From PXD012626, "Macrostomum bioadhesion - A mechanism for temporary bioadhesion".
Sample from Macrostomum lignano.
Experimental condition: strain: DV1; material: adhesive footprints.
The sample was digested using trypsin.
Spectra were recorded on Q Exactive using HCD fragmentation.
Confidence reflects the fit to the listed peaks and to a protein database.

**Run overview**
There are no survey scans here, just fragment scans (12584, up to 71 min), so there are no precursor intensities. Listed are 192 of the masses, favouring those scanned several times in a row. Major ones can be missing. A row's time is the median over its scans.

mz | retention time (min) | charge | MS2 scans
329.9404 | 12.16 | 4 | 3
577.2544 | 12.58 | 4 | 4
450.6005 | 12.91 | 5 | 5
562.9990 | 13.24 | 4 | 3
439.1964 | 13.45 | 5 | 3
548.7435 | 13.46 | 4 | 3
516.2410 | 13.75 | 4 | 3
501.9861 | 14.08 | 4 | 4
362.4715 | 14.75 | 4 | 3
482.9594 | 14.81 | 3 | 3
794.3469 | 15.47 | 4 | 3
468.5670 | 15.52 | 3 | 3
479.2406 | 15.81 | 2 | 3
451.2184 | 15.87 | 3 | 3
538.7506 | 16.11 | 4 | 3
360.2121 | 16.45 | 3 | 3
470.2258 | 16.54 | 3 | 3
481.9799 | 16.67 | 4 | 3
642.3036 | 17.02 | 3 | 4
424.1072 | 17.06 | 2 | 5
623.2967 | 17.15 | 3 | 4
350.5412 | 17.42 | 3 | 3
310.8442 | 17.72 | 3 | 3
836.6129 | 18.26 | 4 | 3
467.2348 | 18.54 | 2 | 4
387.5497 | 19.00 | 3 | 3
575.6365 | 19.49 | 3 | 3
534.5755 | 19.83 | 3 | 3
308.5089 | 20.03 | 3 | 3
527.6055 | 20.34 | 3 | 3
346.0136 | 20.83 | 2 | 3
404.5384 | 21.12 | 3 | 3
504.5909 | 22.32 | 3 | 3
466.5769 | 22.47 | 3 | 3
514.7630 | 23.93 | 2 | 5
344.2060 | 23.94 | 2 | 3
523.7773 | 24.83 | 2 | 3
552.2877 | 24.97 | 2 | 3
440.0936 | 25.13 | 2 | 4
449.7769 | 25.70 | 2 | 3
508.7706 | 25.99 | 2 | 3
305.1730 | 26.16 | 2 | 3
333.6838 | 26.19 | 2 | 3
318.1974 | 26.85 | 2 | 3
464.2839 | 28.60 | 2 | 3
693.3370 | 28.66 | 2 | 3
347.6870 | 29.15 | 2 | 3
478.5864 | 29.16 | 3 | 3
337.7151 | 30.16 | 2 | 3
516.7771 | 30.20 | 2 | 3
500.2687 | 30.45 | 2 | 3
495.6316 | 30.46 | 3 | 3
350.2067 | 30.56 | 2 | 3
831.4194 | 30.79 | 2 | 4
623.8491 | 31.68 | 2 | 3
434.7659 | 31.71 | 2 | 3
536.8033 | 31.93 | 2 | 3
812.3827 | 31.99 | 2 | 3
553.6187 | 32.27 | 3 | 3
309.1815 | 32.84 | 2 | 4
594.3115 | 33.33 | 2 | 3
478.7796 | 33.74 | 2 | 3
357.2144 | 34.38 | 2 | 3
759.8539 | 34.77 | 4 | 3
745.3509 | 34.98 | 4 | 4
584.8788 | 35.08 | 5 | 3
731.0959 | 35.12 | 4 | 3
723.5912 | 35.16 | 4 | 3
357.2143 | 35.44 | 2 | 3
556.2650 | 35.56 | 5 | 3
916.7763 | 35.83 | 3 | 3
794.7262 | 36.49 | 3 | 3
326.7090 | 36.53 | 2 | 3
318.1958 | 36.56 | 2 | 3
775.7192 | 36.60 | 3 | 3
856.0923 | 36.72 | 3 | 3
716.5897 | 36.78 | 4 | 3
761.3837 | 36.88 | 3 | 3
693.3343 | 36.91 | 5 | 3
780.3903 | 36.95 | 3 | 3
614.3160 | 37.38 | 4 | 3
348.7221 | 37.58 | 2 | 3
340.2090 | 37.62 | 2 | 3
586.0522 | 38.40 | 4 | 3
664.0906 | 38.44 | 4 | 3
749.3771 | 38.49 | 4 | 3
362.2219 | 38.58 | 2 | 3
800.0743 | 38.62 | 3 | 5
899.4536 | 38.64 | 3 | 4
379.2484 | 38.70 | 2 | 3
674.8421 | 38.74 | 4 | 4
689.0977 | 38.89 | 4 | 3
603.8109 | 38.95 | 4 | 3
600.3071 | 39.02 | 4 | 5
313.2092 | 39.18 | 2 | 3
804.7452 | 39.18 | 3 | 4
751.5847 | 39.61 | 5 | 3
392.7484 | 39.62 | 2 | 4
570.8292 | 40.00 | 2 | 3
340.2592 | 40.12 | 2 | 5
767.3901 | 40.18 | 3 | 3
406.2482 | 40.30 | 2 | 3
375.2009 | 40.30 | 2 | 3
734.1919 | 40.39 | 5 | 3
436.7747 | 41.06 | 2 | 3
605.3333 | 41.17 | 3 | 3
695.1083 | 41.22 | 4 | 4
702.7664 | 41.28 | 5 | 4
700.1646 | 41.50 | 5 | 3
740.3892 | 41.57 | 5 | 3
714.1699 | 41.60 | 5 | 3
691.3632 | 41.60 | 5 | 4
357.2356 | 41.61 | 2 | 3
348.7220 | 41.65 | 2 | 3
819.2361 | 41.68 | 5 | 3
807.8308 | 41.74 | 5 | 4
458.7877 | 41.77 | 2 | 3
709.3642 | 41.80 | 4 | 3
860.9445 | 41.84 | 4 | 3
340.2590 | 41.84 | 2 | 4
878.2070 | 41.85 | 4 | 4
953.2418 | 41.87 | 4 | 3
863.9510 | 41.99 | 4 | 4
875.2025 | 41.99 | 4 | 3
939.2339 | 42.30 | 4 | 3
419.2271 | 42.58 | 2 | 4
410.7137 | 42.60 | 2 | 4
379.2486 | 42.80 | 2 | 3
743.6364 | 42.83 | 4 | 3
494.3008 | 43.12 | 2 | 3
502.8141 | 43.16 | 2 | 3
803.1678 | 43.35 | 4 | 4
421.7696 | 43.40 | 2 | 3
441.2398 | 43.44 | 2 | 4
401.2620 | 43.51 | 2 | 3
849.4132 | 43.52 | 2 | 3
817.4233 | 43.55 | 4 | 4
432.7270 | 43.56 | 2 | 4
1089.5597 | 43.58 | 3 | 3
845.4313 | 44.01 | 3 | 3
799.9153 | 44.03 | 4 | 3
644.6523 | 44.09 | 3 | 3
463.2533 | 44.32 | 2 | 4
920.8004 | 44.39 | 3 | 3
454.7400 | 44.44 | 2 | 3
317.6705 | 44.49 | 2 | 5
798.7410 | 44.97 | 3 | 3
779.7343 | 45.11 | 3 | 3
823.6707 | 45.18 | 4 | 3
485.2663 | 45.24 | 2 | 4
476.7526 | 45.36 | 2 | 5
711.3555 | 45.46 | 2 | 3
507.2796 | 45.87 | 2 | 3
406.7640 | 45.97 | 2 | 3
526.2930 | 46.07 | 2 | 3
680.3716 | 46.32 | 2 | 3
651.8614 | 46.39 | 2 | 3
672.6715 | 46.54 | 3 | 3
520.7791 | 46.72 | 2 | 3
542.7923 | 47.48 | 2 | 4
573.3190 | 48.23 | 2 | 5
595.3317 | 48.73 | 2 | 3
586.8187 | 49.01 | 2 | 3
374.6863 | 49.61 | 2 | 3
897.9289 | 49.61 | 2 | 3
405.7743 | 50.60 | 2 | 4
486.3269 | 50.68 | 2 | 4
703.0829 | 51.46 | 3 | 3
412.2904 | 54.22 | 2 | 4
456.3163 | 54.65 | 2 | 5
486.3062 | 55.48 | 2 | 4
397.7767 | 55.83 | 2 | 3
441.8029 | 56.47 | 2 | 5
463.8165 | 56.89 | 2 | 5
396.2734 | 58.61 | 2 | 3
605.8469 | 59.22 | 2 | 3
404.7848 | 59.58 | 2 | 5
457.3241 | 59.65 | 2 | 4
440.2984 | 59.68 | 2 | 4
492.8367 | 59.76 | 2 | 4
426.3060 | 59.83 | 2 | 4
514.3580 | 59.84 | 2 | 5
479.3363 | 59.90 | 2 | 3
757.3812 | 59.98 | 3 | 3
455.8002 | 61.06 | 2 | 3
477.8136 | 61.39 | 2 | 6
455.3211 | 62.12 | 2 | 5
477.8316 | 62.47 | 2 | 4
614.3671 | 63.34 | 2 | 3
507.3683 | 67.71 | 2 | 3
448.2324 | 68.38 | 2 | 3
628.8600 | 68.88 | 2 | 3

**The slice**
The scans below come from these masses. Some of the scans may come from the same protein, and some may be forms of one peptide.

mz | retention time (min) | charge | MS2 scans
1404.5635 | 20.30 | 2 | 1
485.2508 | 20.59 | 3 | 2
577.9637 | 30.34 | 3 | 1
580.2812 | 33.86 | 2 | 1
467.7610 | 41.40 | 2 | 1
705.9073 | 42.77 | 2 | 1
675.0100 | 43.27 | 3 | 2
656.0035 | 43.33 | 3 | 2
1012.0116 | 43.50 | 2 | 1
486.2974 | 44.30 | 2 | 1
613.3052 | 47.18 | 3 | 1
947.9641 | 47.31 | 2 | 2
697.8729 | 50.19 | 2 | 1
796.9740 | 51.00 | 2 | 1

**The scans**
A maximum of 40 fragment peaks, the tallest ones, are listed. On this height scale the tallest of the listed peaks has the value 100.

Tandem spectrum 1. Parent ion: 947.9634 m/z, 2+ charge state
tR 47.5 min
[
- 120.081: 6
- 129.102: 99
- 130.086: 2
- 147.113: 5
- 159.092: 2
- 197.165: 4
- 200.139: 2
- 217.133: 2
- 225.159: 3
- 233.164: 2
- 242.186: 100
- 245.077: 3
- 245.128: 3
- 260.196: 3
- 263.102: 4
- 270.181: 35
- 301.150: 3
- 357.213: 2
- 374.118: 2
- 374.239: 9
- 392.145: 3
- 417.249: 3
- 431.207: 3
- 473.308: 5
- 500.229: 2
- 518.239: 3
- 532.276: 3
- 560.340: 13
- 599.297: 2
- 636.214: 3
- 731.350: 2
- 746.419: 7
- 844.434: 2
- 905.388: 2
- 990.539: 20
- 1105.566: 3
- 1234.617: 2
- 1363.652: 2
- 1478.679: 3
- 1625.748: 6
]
Top hit: [+57.0215]-VLFDEEDPFWSVNIK (confidence 0.70)
Protein: Vitellogenin domain-containing protein (A0A1I8JCU4), if the peptide is right
Matched peaks:
147.113  y1
260.196  y2
374.239  y3
473.308  y4
560.340  y5
746.419  y6
990.539  y8
1105.566  y9
1234.617  y10
1363.652  y11
1478.679  y12
1625.748  y13
270.181  b2
417.249  b3
532.276  b4
905.388  b7
130.086  y1-NH3
357.213  y3-NH3
129.102  a1
242.186  a2
217.133  int(PF-CO)
245.077  int(DE)
245.128  int(PF)
263.102  int(FD)
301.150  int(SVN)
374.118  int(DEE)
392.145  int(FDE)
431.207  int(PFW)
518.239  int(PFWS)
731.350  int(PFWSVN)
120.081  Imm-F
159.092  Imm-W

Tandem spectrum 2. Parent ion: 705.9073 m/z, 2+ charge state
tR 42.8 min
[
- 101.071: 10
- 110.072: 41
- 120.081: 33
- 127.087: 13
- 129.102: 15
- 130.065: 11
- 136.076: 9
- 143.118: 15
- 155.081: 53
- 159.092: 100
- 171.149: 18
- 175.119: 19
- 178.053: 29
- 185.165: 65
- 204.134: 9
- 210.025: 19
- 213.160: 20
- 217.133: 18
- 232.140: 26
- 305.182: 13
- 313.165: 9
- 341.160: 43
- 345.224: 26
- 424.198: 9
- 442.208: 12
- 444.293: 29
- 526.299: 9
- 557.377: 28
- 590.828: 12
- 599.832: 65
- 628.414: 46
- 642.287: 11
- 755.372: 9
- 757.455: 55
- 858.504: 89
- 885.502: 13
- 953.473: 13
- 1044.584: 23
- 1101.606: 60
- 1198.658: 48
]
Top hit: LVPGWTEAIVIGR (confidence 0.99)
Protein: isocitrate dehydrogenase (NADP(+)) (A0A1I8IEN0)
Matched peaks:
175.119  y1
232.140  y2
345.224  y3
444.293  y4
557.377  y5
628.414  y6
757.455  y7
858.504  y8
1044.584  y9
1101.606  y10
1198.658  y11
599.832  y11++
213.160  b2
590.828  y11-H2O++
185.165  a2
127.087  int(PG-CO)
155.081  int(PG)
341.160  int(PGW)
442.208  int(PGWT)
642.287  int(PGWTEA)
159.092  Imm-W

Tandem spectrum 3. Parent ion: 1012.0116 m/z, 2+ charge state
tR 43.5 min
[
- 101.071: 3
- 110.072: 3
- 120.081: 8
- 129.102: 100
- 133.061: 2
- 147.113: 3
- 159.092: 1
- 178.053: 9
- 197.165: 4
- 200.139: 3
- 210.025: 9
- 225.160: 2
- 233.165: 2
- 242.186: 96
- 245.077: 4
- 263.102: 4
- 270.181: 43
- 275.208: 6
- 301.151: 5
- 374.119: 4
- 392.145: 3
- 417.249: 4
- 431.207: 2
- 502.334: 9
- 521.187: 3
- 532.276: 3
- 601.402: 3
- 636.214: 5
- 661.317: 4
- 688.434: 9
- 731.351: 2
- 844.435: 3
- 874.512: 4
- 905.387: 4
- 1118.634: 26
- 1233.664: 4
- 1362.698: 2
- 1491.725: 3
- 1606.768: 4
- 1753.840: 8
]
Top hit: [+57.0215]-VLFDEEDPFWSVNIKK (confidence 0.70)
Protein: Vitellogenin domain-containing protein (A0A1I8JCU4), if the peptide is right
Matched peaks:
147.113  y1
275.208  y2
502.334  y4
601.402  y5
688.434  y6
874.512  y7
1118.634  y9
1233.664  y10
1362.698  y11
1606.768  y13
1753.840  y14
270.181  b2
417.249  b3
532.276  b4
661.317  b5
905.387  b7
129.102  a1
242.186  a2
245.077  int(DE)
263.102  int(FD)
301.151  int(SVN)
374.119  int(DEE)
392.145  int(FDE)
431.207  int(PFW)
521.187  int(FDEE)
731.351  int(PFWSVN)
120.081  Imm-F
159.092  Imm-W

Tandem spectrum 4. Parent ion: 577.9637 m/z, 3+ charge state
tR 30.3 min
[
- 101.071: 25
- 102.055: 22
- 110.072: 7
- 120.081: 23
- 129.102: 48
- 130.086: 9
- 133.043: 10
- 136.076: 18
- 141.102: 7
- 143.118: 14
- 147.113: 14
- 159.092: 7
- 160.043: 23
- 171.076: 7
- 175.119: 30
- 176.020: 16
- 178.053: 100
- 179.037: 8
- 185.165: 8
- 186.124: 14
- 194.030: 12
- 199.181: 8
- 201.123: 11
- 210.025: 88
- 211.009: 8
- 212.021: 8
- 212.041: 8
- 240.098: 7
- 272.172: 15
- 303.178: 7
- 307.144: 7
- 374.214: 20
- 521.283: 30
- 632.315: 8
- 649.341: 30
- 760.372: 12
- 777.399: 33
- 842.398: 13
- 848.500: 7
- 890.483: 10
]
Top hit: GKLDGNQELQQFAQR (confidence 0.99)
Protein: isocitrate dehydrogenase (NADP(+)) (A0A1I8IEN0)
Matched peaks:
175.119  y1
303.178  y2
374.214  y3
521.283  y4
649.341  y5
777.399  y6
890.483  y7
186.124  b2
842.398  b8
632.315  y5-NH3
760.372  y6-NH3
141.102  b3-H2O++
101.071  Imm-Q
102.055  Imm-E
120.081  Imm-F

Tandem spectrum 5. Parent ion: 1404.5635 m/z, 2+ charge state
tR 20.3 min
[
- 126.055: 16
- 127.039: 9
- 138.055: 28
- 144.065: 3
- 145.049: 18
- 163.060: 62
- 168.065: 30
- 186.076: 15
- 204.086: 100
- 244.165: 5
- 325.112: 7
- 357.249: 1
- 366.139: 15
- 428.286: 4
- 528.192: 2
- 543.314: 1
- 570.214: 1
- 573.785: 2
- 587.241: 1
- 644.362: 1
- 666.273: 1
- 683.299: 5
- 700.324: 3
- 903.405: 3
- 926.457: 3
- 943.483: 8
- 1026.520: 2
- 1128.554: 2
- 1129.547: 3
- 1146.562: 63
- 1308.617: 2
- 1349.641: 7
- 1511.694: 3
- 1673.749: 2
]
Top hit: NN[+1864.6342]ATDALPK (confidence 0.90)
Protein: Vitellogenin domain-containing protein (A0A1I8JCU4)
Matched peaks:
244.165  y2
357.249  y3
428.286  y4
543.314  y5
644.362  y6
587.241  b6
700.324  b7
570.214  b6-NH3
683.299  b7-NH3
138.055  ox HexNAc fragment
144.065  ox HexNAc fragment
168.065  ox HexNAc-2H2O
186.076  ox HexNAc-H2O
204.086  ox HexNAc
366.139  ox HexHexNAc
528.192  ox Hex2HexNAc
573.785  Y1++
943.483  Y0
1146.562  Y1
1349.641  Y2
1511.694  Y3
1673.749  Y4

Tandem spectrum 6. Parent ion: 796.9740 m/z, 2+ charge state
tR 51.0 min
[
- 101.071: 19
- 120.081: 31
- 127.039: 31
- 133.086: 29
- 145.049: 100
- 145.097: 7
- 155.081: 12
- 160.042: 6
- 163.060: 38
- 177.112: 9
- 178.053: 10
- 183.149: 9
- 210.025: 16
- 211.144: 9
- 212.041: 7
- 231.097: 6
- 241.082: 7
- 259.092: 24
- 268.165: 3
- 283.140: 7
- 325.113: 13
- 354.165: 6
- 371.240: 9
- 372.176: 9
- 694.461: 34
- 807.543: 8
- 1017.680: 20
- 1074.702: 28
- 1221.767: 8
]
Top hit: EELFGPILPILPVR (confidence 0.99)
Protein: Uncharacterized protein (BOX15_Mlig023123g1, A0A267EGB1)
Matched peaks:
371.240  y3
694.461  y6
807.543  y7
1017.680  y9
1074.702  y10
1221.767  y11
259.092  b2
372.176  b3
241.082  b2-H2O
354.165  b3-H2O
231.097  a2
268.165  int(GPI)
120.081  Imm-F

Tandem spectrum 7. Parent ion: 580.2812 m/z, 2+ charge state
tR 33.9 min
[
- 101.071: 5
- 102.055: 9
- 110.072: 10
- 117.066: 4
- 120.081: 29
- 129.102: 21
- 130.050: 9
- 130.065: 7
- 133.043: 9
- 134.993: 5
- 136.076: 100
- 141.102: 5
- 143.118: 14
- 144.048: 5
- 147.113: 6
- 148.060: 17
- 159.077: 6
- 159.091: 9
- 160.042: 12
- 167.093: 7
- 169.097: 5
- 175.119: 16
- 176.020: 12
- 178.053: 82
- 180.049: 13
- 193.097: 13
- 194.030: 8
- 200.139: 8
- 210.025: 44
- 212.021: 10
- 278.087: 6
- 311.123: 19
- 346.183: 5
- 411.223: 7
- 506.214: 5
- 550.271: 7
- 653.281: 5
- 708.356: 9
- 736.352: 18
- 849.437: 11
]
Top hit: [+57.0215]-LANHGWIYE (confidence 0.35); LANH[+57.0215]GWIYE (confidence 0.35)
Protein: Nucleoside diphosphate kinase (BOX15_Mlig008873g3, A0A267FLE0), if the peptide is right
Matched peaks under the best match:
148.060  y1
311.123  y2
550.271  b5
736.352  b6
849.437  b7
130.050  y1-H2O
143.118  a1
708.356  a6
102.055  Imm-E
110.072  Imm-H
136.076  Imm-Y
159.091  Imm-W

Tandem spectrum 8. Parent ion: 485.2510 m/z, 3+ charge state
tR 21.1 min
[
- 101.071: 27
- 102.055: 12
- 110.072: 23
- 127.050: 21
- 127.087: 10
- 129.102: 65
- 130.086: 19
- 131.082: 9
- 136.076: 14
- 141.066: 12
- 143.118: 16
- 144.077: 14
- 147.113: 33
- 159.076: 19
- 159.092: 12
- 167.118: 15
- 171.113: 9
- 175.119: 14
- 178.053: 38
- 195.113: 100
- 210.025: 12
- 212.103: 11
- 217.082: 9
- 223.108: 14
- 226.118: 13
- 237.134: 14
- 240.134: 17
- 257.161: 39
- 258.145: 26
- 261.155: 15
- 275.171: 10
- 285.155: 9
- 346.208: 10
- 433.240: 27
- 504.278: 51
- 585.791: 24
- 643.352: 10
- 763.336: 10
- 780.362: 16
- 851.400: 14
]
Top hit: [+57.0215]-NIVHGSDAVASAQK (confidence 0.65)
Protein: Nucleoside diphosphate kinase (BOX15_Mlig008873g3, A0A267FLE0), if the peptide is right
Matched peaks:
147.113  y1
275.171  y2
346.208  y3
433.240  y4
504.278  y5
285.155  b2
780.362  b7
851.400  b8
129.102  y1-H2O
130.086  y1-NH3
258.145  y2-NH3
763.336  b7-NH3
144.077  a1
257.161  a2
101.071  Imm-Q
110.072  Imm-H

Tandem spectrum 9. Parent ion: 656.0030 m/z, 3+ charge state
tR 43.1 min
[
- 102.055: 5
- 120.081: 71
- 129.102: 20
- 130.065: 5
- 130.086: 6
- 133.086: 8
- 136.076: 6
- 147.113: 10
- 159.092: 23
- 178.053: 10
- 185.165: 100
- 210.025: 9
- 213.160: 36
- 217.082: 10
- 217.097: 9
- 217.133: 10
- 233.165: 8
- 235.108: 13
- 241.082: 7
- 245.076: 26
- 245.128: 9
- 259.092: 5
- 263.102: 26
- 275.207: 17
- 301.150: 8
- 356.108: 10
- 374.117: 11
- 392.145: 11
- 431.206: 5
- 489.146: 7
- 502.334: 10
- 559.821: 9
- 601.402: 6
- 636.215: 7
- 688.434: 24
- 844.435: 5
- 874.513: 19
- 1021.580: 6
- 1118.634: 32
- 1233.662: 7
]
Top hit: VLFDEEDPFWSVNIKK (confidence 0.99)
Protein: Vitellogenin domain-containing protein (A0A1I8JCU4)
Matched peaks:
147.113  y1
275.207  y2
502.334  y4
601.402  y5
688.434  y6
874.513  y7
1021.580  y8
1118.634  y9
559.821  y9++
1233.662  y10
213.160  b2
129.102  y1-H2O
130.086  y1-NH3
185.165  a2
217.082  int(DE-CO)
217.133  int(PF-CO)
235.108  int(FD-CO)
241.082  int(EE-H2O)
245.076  int(DE)
245.128  int(PF)
259.092  int(EE)
263.102  int(FD)
301.150  int(SVN)
356.108  int(DEE-H2O)
374.117  int(DEE)
392.145  int(FDE)
431.206  int(PFW)
489.146  int(DEED)
102.055  Imm-E
120.081  Imm-F
159.092  Imm-W

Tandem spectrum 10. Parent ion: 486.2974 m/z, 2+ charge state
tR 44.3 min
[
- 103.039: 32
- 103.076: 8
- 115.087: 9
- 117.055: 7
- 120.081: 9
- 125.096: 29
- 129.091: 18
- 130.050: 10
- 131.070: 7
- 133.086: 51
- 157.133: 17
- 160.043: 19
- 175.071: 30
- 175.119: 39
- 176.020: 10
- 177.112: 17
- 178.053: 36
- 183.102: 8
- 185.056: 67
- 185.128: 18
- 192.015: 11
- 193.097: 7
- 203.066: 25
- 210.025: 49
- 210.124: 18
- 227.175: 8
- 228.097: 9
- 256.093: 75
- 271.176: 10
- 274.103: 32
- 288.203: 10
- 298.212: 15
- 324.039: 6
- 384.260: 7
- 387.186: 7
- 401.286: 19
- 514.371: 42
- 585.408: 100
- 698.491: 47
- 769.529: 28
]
Top hit: DSALALLLR (confidence 0.99)
Protein: RNA helicase (A0A1I8JM69)
Matched peaks:
175.119  y1
288.203  y2
401.286  y3
514.371  y4
585.408  y5
698.491  y6
769.529  y7
203.066  b2
274.103  b3
387.186  b4
271.176  y2-NH3
384.260  y3-NH3
185.056  b2-H2O
256.093  b3-H2O
175.071  a2
157.133  int(AL-CO)
185.128  int(AL)
227.175  int(LL)
298.212  int(LAL)

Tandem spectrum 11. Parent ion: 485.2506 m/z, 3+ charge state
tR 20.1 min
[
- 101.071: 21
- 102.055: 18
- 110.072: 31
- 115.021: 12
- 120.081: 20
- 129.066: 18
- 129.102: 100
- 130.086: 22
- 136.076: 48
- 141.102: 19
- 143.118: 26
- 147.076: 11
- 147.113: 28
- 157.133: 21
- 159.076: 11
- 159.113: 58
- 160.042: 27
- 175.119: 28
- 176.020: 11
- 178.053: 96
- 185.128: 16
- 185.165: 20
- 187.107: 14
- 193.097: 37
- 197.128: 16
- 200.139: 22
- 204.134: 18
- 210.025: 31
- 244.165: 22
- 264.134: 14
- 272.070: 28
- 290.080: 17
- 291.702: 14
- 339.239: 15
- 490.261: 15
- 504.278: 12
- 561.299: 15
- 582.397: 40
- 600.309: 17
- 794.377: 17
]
Top hit: unidentified

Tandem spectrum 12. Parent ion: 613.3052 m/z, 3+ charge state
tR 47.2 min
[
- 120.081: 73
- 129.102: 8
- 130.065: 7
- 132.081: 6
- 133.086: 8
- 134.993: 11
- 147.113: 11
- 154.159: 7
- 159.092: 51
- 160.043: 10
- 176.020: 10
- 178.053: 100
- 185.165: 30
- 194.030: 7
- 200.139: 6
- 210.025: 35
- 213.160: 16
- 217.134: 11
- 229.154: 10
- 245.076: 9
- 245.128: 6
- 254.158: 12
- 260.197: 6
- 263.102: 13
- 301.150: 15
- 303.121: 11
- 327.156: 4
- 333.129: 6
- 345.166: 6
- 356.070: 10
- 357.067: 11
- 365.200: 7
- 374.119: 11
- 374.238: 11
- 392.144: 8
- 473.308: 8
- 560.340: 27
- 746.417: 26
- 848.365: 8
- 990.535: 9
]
Relative to scan 9, the neutral mass is about 128.09 Da lighter. Shared peaks include that scan's b2 and y1. Shifted by that mass: that scan's y4 to 374.238 (y3 here), y5 to 473.308 (y4 here), y6 to 560.340 (y5 here), y7 to 746.417 (y6 here), y9 to 990.535 (y8 here).
Top hit: VLFDEEDPFWSVNIK (confidence 0.99)
Protein: Vitellogenin domain-containing protein (A0A1I8JCU4)
Matched peaks:
147.113  y1
260.197  y2
374.238  y3
473.308  y4
560.340  y5
746.417  y6
990.535  y8
213.160  b2
848.365  b7
129.102  y1-H2O
365.200  y6-NH3++
185.165  a2
217.134  int(PF-CO)
245.076  int(DE)
245.128  int(PF)
263.102  int(FD)
301.150  int(SVN)
374.119  int(DEE)
392.144  int(FDE)
120.081  Imm-F
159.092  Imm-W

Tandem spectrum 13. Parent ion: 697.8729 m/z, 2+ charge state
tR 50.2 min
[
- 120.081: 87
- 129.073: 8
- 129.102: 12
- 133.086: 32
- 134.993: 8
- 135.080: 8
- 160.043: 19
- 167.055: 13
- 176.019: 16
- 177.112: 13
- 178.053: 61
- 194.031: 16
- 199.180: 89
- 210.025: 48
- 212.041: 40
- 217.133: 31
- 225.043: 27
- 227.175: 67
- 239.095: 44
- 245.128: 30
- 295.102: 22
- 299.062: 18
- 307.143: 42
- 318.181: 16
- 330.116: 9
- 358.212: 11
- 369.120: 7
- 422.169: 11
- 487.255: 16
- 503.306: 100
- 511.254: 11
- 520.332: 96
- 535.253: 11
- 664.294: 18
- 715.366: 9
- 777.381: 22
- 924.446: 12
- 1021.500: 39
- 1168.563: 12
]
Top hit: LIFPFLEIDC[+57.0215]K (confidence 0.99)
Protein: isocitrate dehydrogenase (NADP(+)) (A0A1I8IEN0)
Matched peaks:
307.143  y2
422.169  y3
535.253  y4
664.294  y5
777.381  y6
924.446  y7
1021.500  y8
511.254  y8++
1168.563  y9
227.175  b2
129.102  y1-H2O
199.180  a2
358.212  int(IFP)
487.255  int(PFLE)
715.366  int(PFLEID)
120.081  Imm-F

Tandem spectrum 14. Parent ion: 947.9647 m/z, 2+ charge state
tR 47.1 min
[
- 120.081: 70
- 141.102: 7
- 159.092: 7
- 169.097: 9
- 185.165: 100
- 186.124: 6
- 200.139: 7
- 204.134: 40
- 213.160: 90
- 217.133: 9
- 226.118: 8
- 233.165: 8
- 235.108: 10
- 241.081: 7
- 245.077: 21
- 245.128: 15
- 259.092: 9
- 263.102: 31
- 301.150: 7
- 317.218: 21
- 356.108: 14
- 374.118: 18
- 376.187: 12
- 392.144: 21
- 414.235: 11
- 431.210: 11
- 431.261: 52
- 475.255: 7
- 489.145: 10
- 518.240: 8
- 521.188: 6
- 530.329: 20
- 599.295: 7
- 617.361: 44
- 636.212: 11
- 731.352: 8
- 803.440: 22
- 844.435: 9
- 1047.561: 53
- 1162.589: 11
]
Top hit: none found

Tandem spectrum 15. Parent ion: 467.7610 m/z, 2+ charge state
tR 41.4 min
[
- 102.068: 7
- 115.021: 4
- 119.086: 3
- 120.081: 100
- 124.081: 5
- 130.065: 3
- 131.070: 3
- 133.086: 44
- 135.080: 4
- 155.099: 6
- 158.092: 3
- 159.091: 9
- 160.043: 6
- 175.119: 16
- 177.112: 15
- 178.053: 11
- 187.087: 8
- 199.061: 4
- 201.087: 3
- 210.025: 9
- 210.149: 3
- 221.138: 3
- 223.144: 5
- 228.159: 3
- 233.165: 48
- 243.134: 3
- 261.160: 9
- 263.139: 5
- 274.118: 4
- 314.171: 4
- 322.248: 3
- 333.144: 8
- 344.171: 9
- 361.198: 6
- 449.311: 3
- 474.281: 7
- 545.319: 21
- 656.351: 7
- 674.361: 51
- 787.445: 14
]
Top hit: FLEALWR (confidence 0.99)
Protein: Uncharacterized protein (BOX15_Mlig023123g1, A0A267EGB1)
Matched peaks:
175.119  y1
361.198  y2
474.281  y3
545.319  y4
674.361  y5
787.445  y6
261.160  b2
158.092  y1-NH3
344.171  y2-NH3
656.351  y5-H2O
233.165  a2
201.087  int(EA)
243.134  int(LE)
314.171  int(LEA)
120.081  Imm-F
159.091  Imm-W

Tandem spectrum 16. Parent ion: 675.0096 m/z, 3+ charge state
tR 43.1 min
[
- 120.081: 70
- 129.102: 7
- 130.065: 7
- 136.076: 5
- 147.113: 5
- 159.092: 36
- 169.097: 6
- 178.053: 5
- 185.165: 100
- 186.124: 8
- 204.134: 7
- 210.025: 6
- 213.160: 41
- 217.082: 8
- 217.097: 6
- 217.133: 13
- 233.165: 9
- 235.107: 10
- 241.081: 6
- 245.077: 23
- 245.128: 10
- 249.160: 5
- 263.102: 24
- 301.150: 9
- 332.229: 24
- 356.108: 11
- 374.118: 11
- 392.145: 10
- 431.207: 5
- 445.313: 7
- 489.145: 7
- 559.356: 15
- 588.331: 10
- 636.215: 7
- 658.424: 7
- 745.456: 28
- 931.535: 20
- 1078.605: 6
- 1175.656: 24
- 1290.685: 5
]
Compared with scan 9, the neutral mass is about 57.02 Da heavier. Recurring here: scan 9's b2 and y1. Shifted by that mass: scan 9's y2 to 332.229, y4 to 559.356, y5 to 658.424, y6 to 745.456, y7 to 931.535.
Top hit: VLFDEEDPFWSVNIK[+57.0215]K (confidence 0.70); VLFDEEDPFWSVNIKK[+57.0215] (confidence 0.05)
Protein: Vitellogenin domain-containing protein (A0A1I8JCU4), if the peptide is right
Matched peaks under the best match:
147.113  y1
332.229  y2
445.313  y3
559.356  y4
658.424  y5
745.456  y6
931.535  y7
1078.605  y8
1175.656  y9
588.331  y9++
1290.685  y10
213.160  b2
129.102  y1-H2O
185.165  a2
217.082  int(DE-CO)
217.133  int(PF-CO)
235.107  int(FD-CO)
245.077  int(DE)
245.128  int(PF)
263.102  int(FD)
301.150  int(SVN)
356.108  int(DEE-H2O)
374.118  int(DEE)
392.145  int(FDE)
431.207  int(PFW)
489.145  int(DEED)
120.081  Imm-F
159.092  Imm-W

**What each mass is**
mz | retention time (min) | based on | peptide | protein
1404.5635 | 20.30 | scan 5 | NN[+1864.6342]ATDALPK | Vitellogenin domain-containing protein (A0A1I8JCU4)
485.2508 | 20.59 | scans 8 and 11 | [+57.0215]-NIVHGSDAVASAQK (uncertain) | Nucleoside diphosphate kinase (A0A267FLE0), if the peptide is right
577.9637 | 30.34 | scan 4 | GKLDGNQELQQFAQR | isocitrate dehydrogenase (NADP(+)) (A0A1I8IEN0)
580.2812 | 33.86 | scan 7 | [+57.0215]-LANHGWIYE (only a guess) | Nucleoside diphosphate kinase (A0A267FLE0), if the peptide is right
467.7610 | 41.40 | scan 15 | FLEALWR | Uncharacterized protein (A0A267EGB1)
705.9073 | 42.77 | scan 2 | LVPGWTEAIVIGR | isocitrate dehydrogenase (NADP(+)) (A0A1I8IEN0)
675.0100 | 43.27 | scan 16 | VLFDEEDPFWSVNIK[+57.0215]K (uncertain) | Vitellogenin domain-containing protein (A0A1I8JCU4), if the peptide is right
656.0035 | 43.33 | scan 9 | VLFDEEDPFWSVNIKK | Vitellogenin domain-containing protein (A0A1I8JCU4)
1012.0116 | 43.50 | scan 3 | [+57.0215]-VLFDEEDPFWSVNIKK (uncertain) | Vitellogenin domain-containing protein (A0A1I8JCU4), if the peptide is right
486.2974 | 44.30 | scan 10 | DSALALLLR | RNA helicase (A0A1I8JM69)
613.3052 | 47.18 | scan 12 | VLFDEEDPFWSVNIK | Vitellogenin domain-containing protein (A0A1I8JCU4)
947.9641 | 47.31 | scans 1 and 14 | [+57.0215]-VLFDEEDPFWSVNIK (uncertain) | Vitellogenin domain-containing protein (A0A1I8JCU4), if the peptide is right
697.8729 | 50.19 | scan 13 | LIFPFLEIDC[+57.0215]K | isocitrate dehydrogenase (NADP(+)) (A0A1I8IEN0)
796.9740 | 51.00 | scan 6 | EELFGPILPILPVR | Uncharacterized protein (A0A267EGB1)

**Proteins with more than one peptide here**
- Scans 2, 4 and 13: 3 peptides of isocitrate dehydrogenase (NADP(+)) (A0A1I8IEN0). These scans cover residues 137-147, 227-239 and 451-465 of its 832 residues.
- Scans 5, 9 and 12: 3 peptides of Vitellogenin domain-containing protein (A0A1I8JCU4). These scans cover residues 89-97 and 139-154 of its 2081 residues. Scans 1, 3 and 16 may belong here too.
- Scans 6 and 15: 2 peptides of Uncharacterized protein (BOX15_Mlig023123g1, A0A267EGB1). These scans cover residues 45-51 and 336-349 of its 481 residues.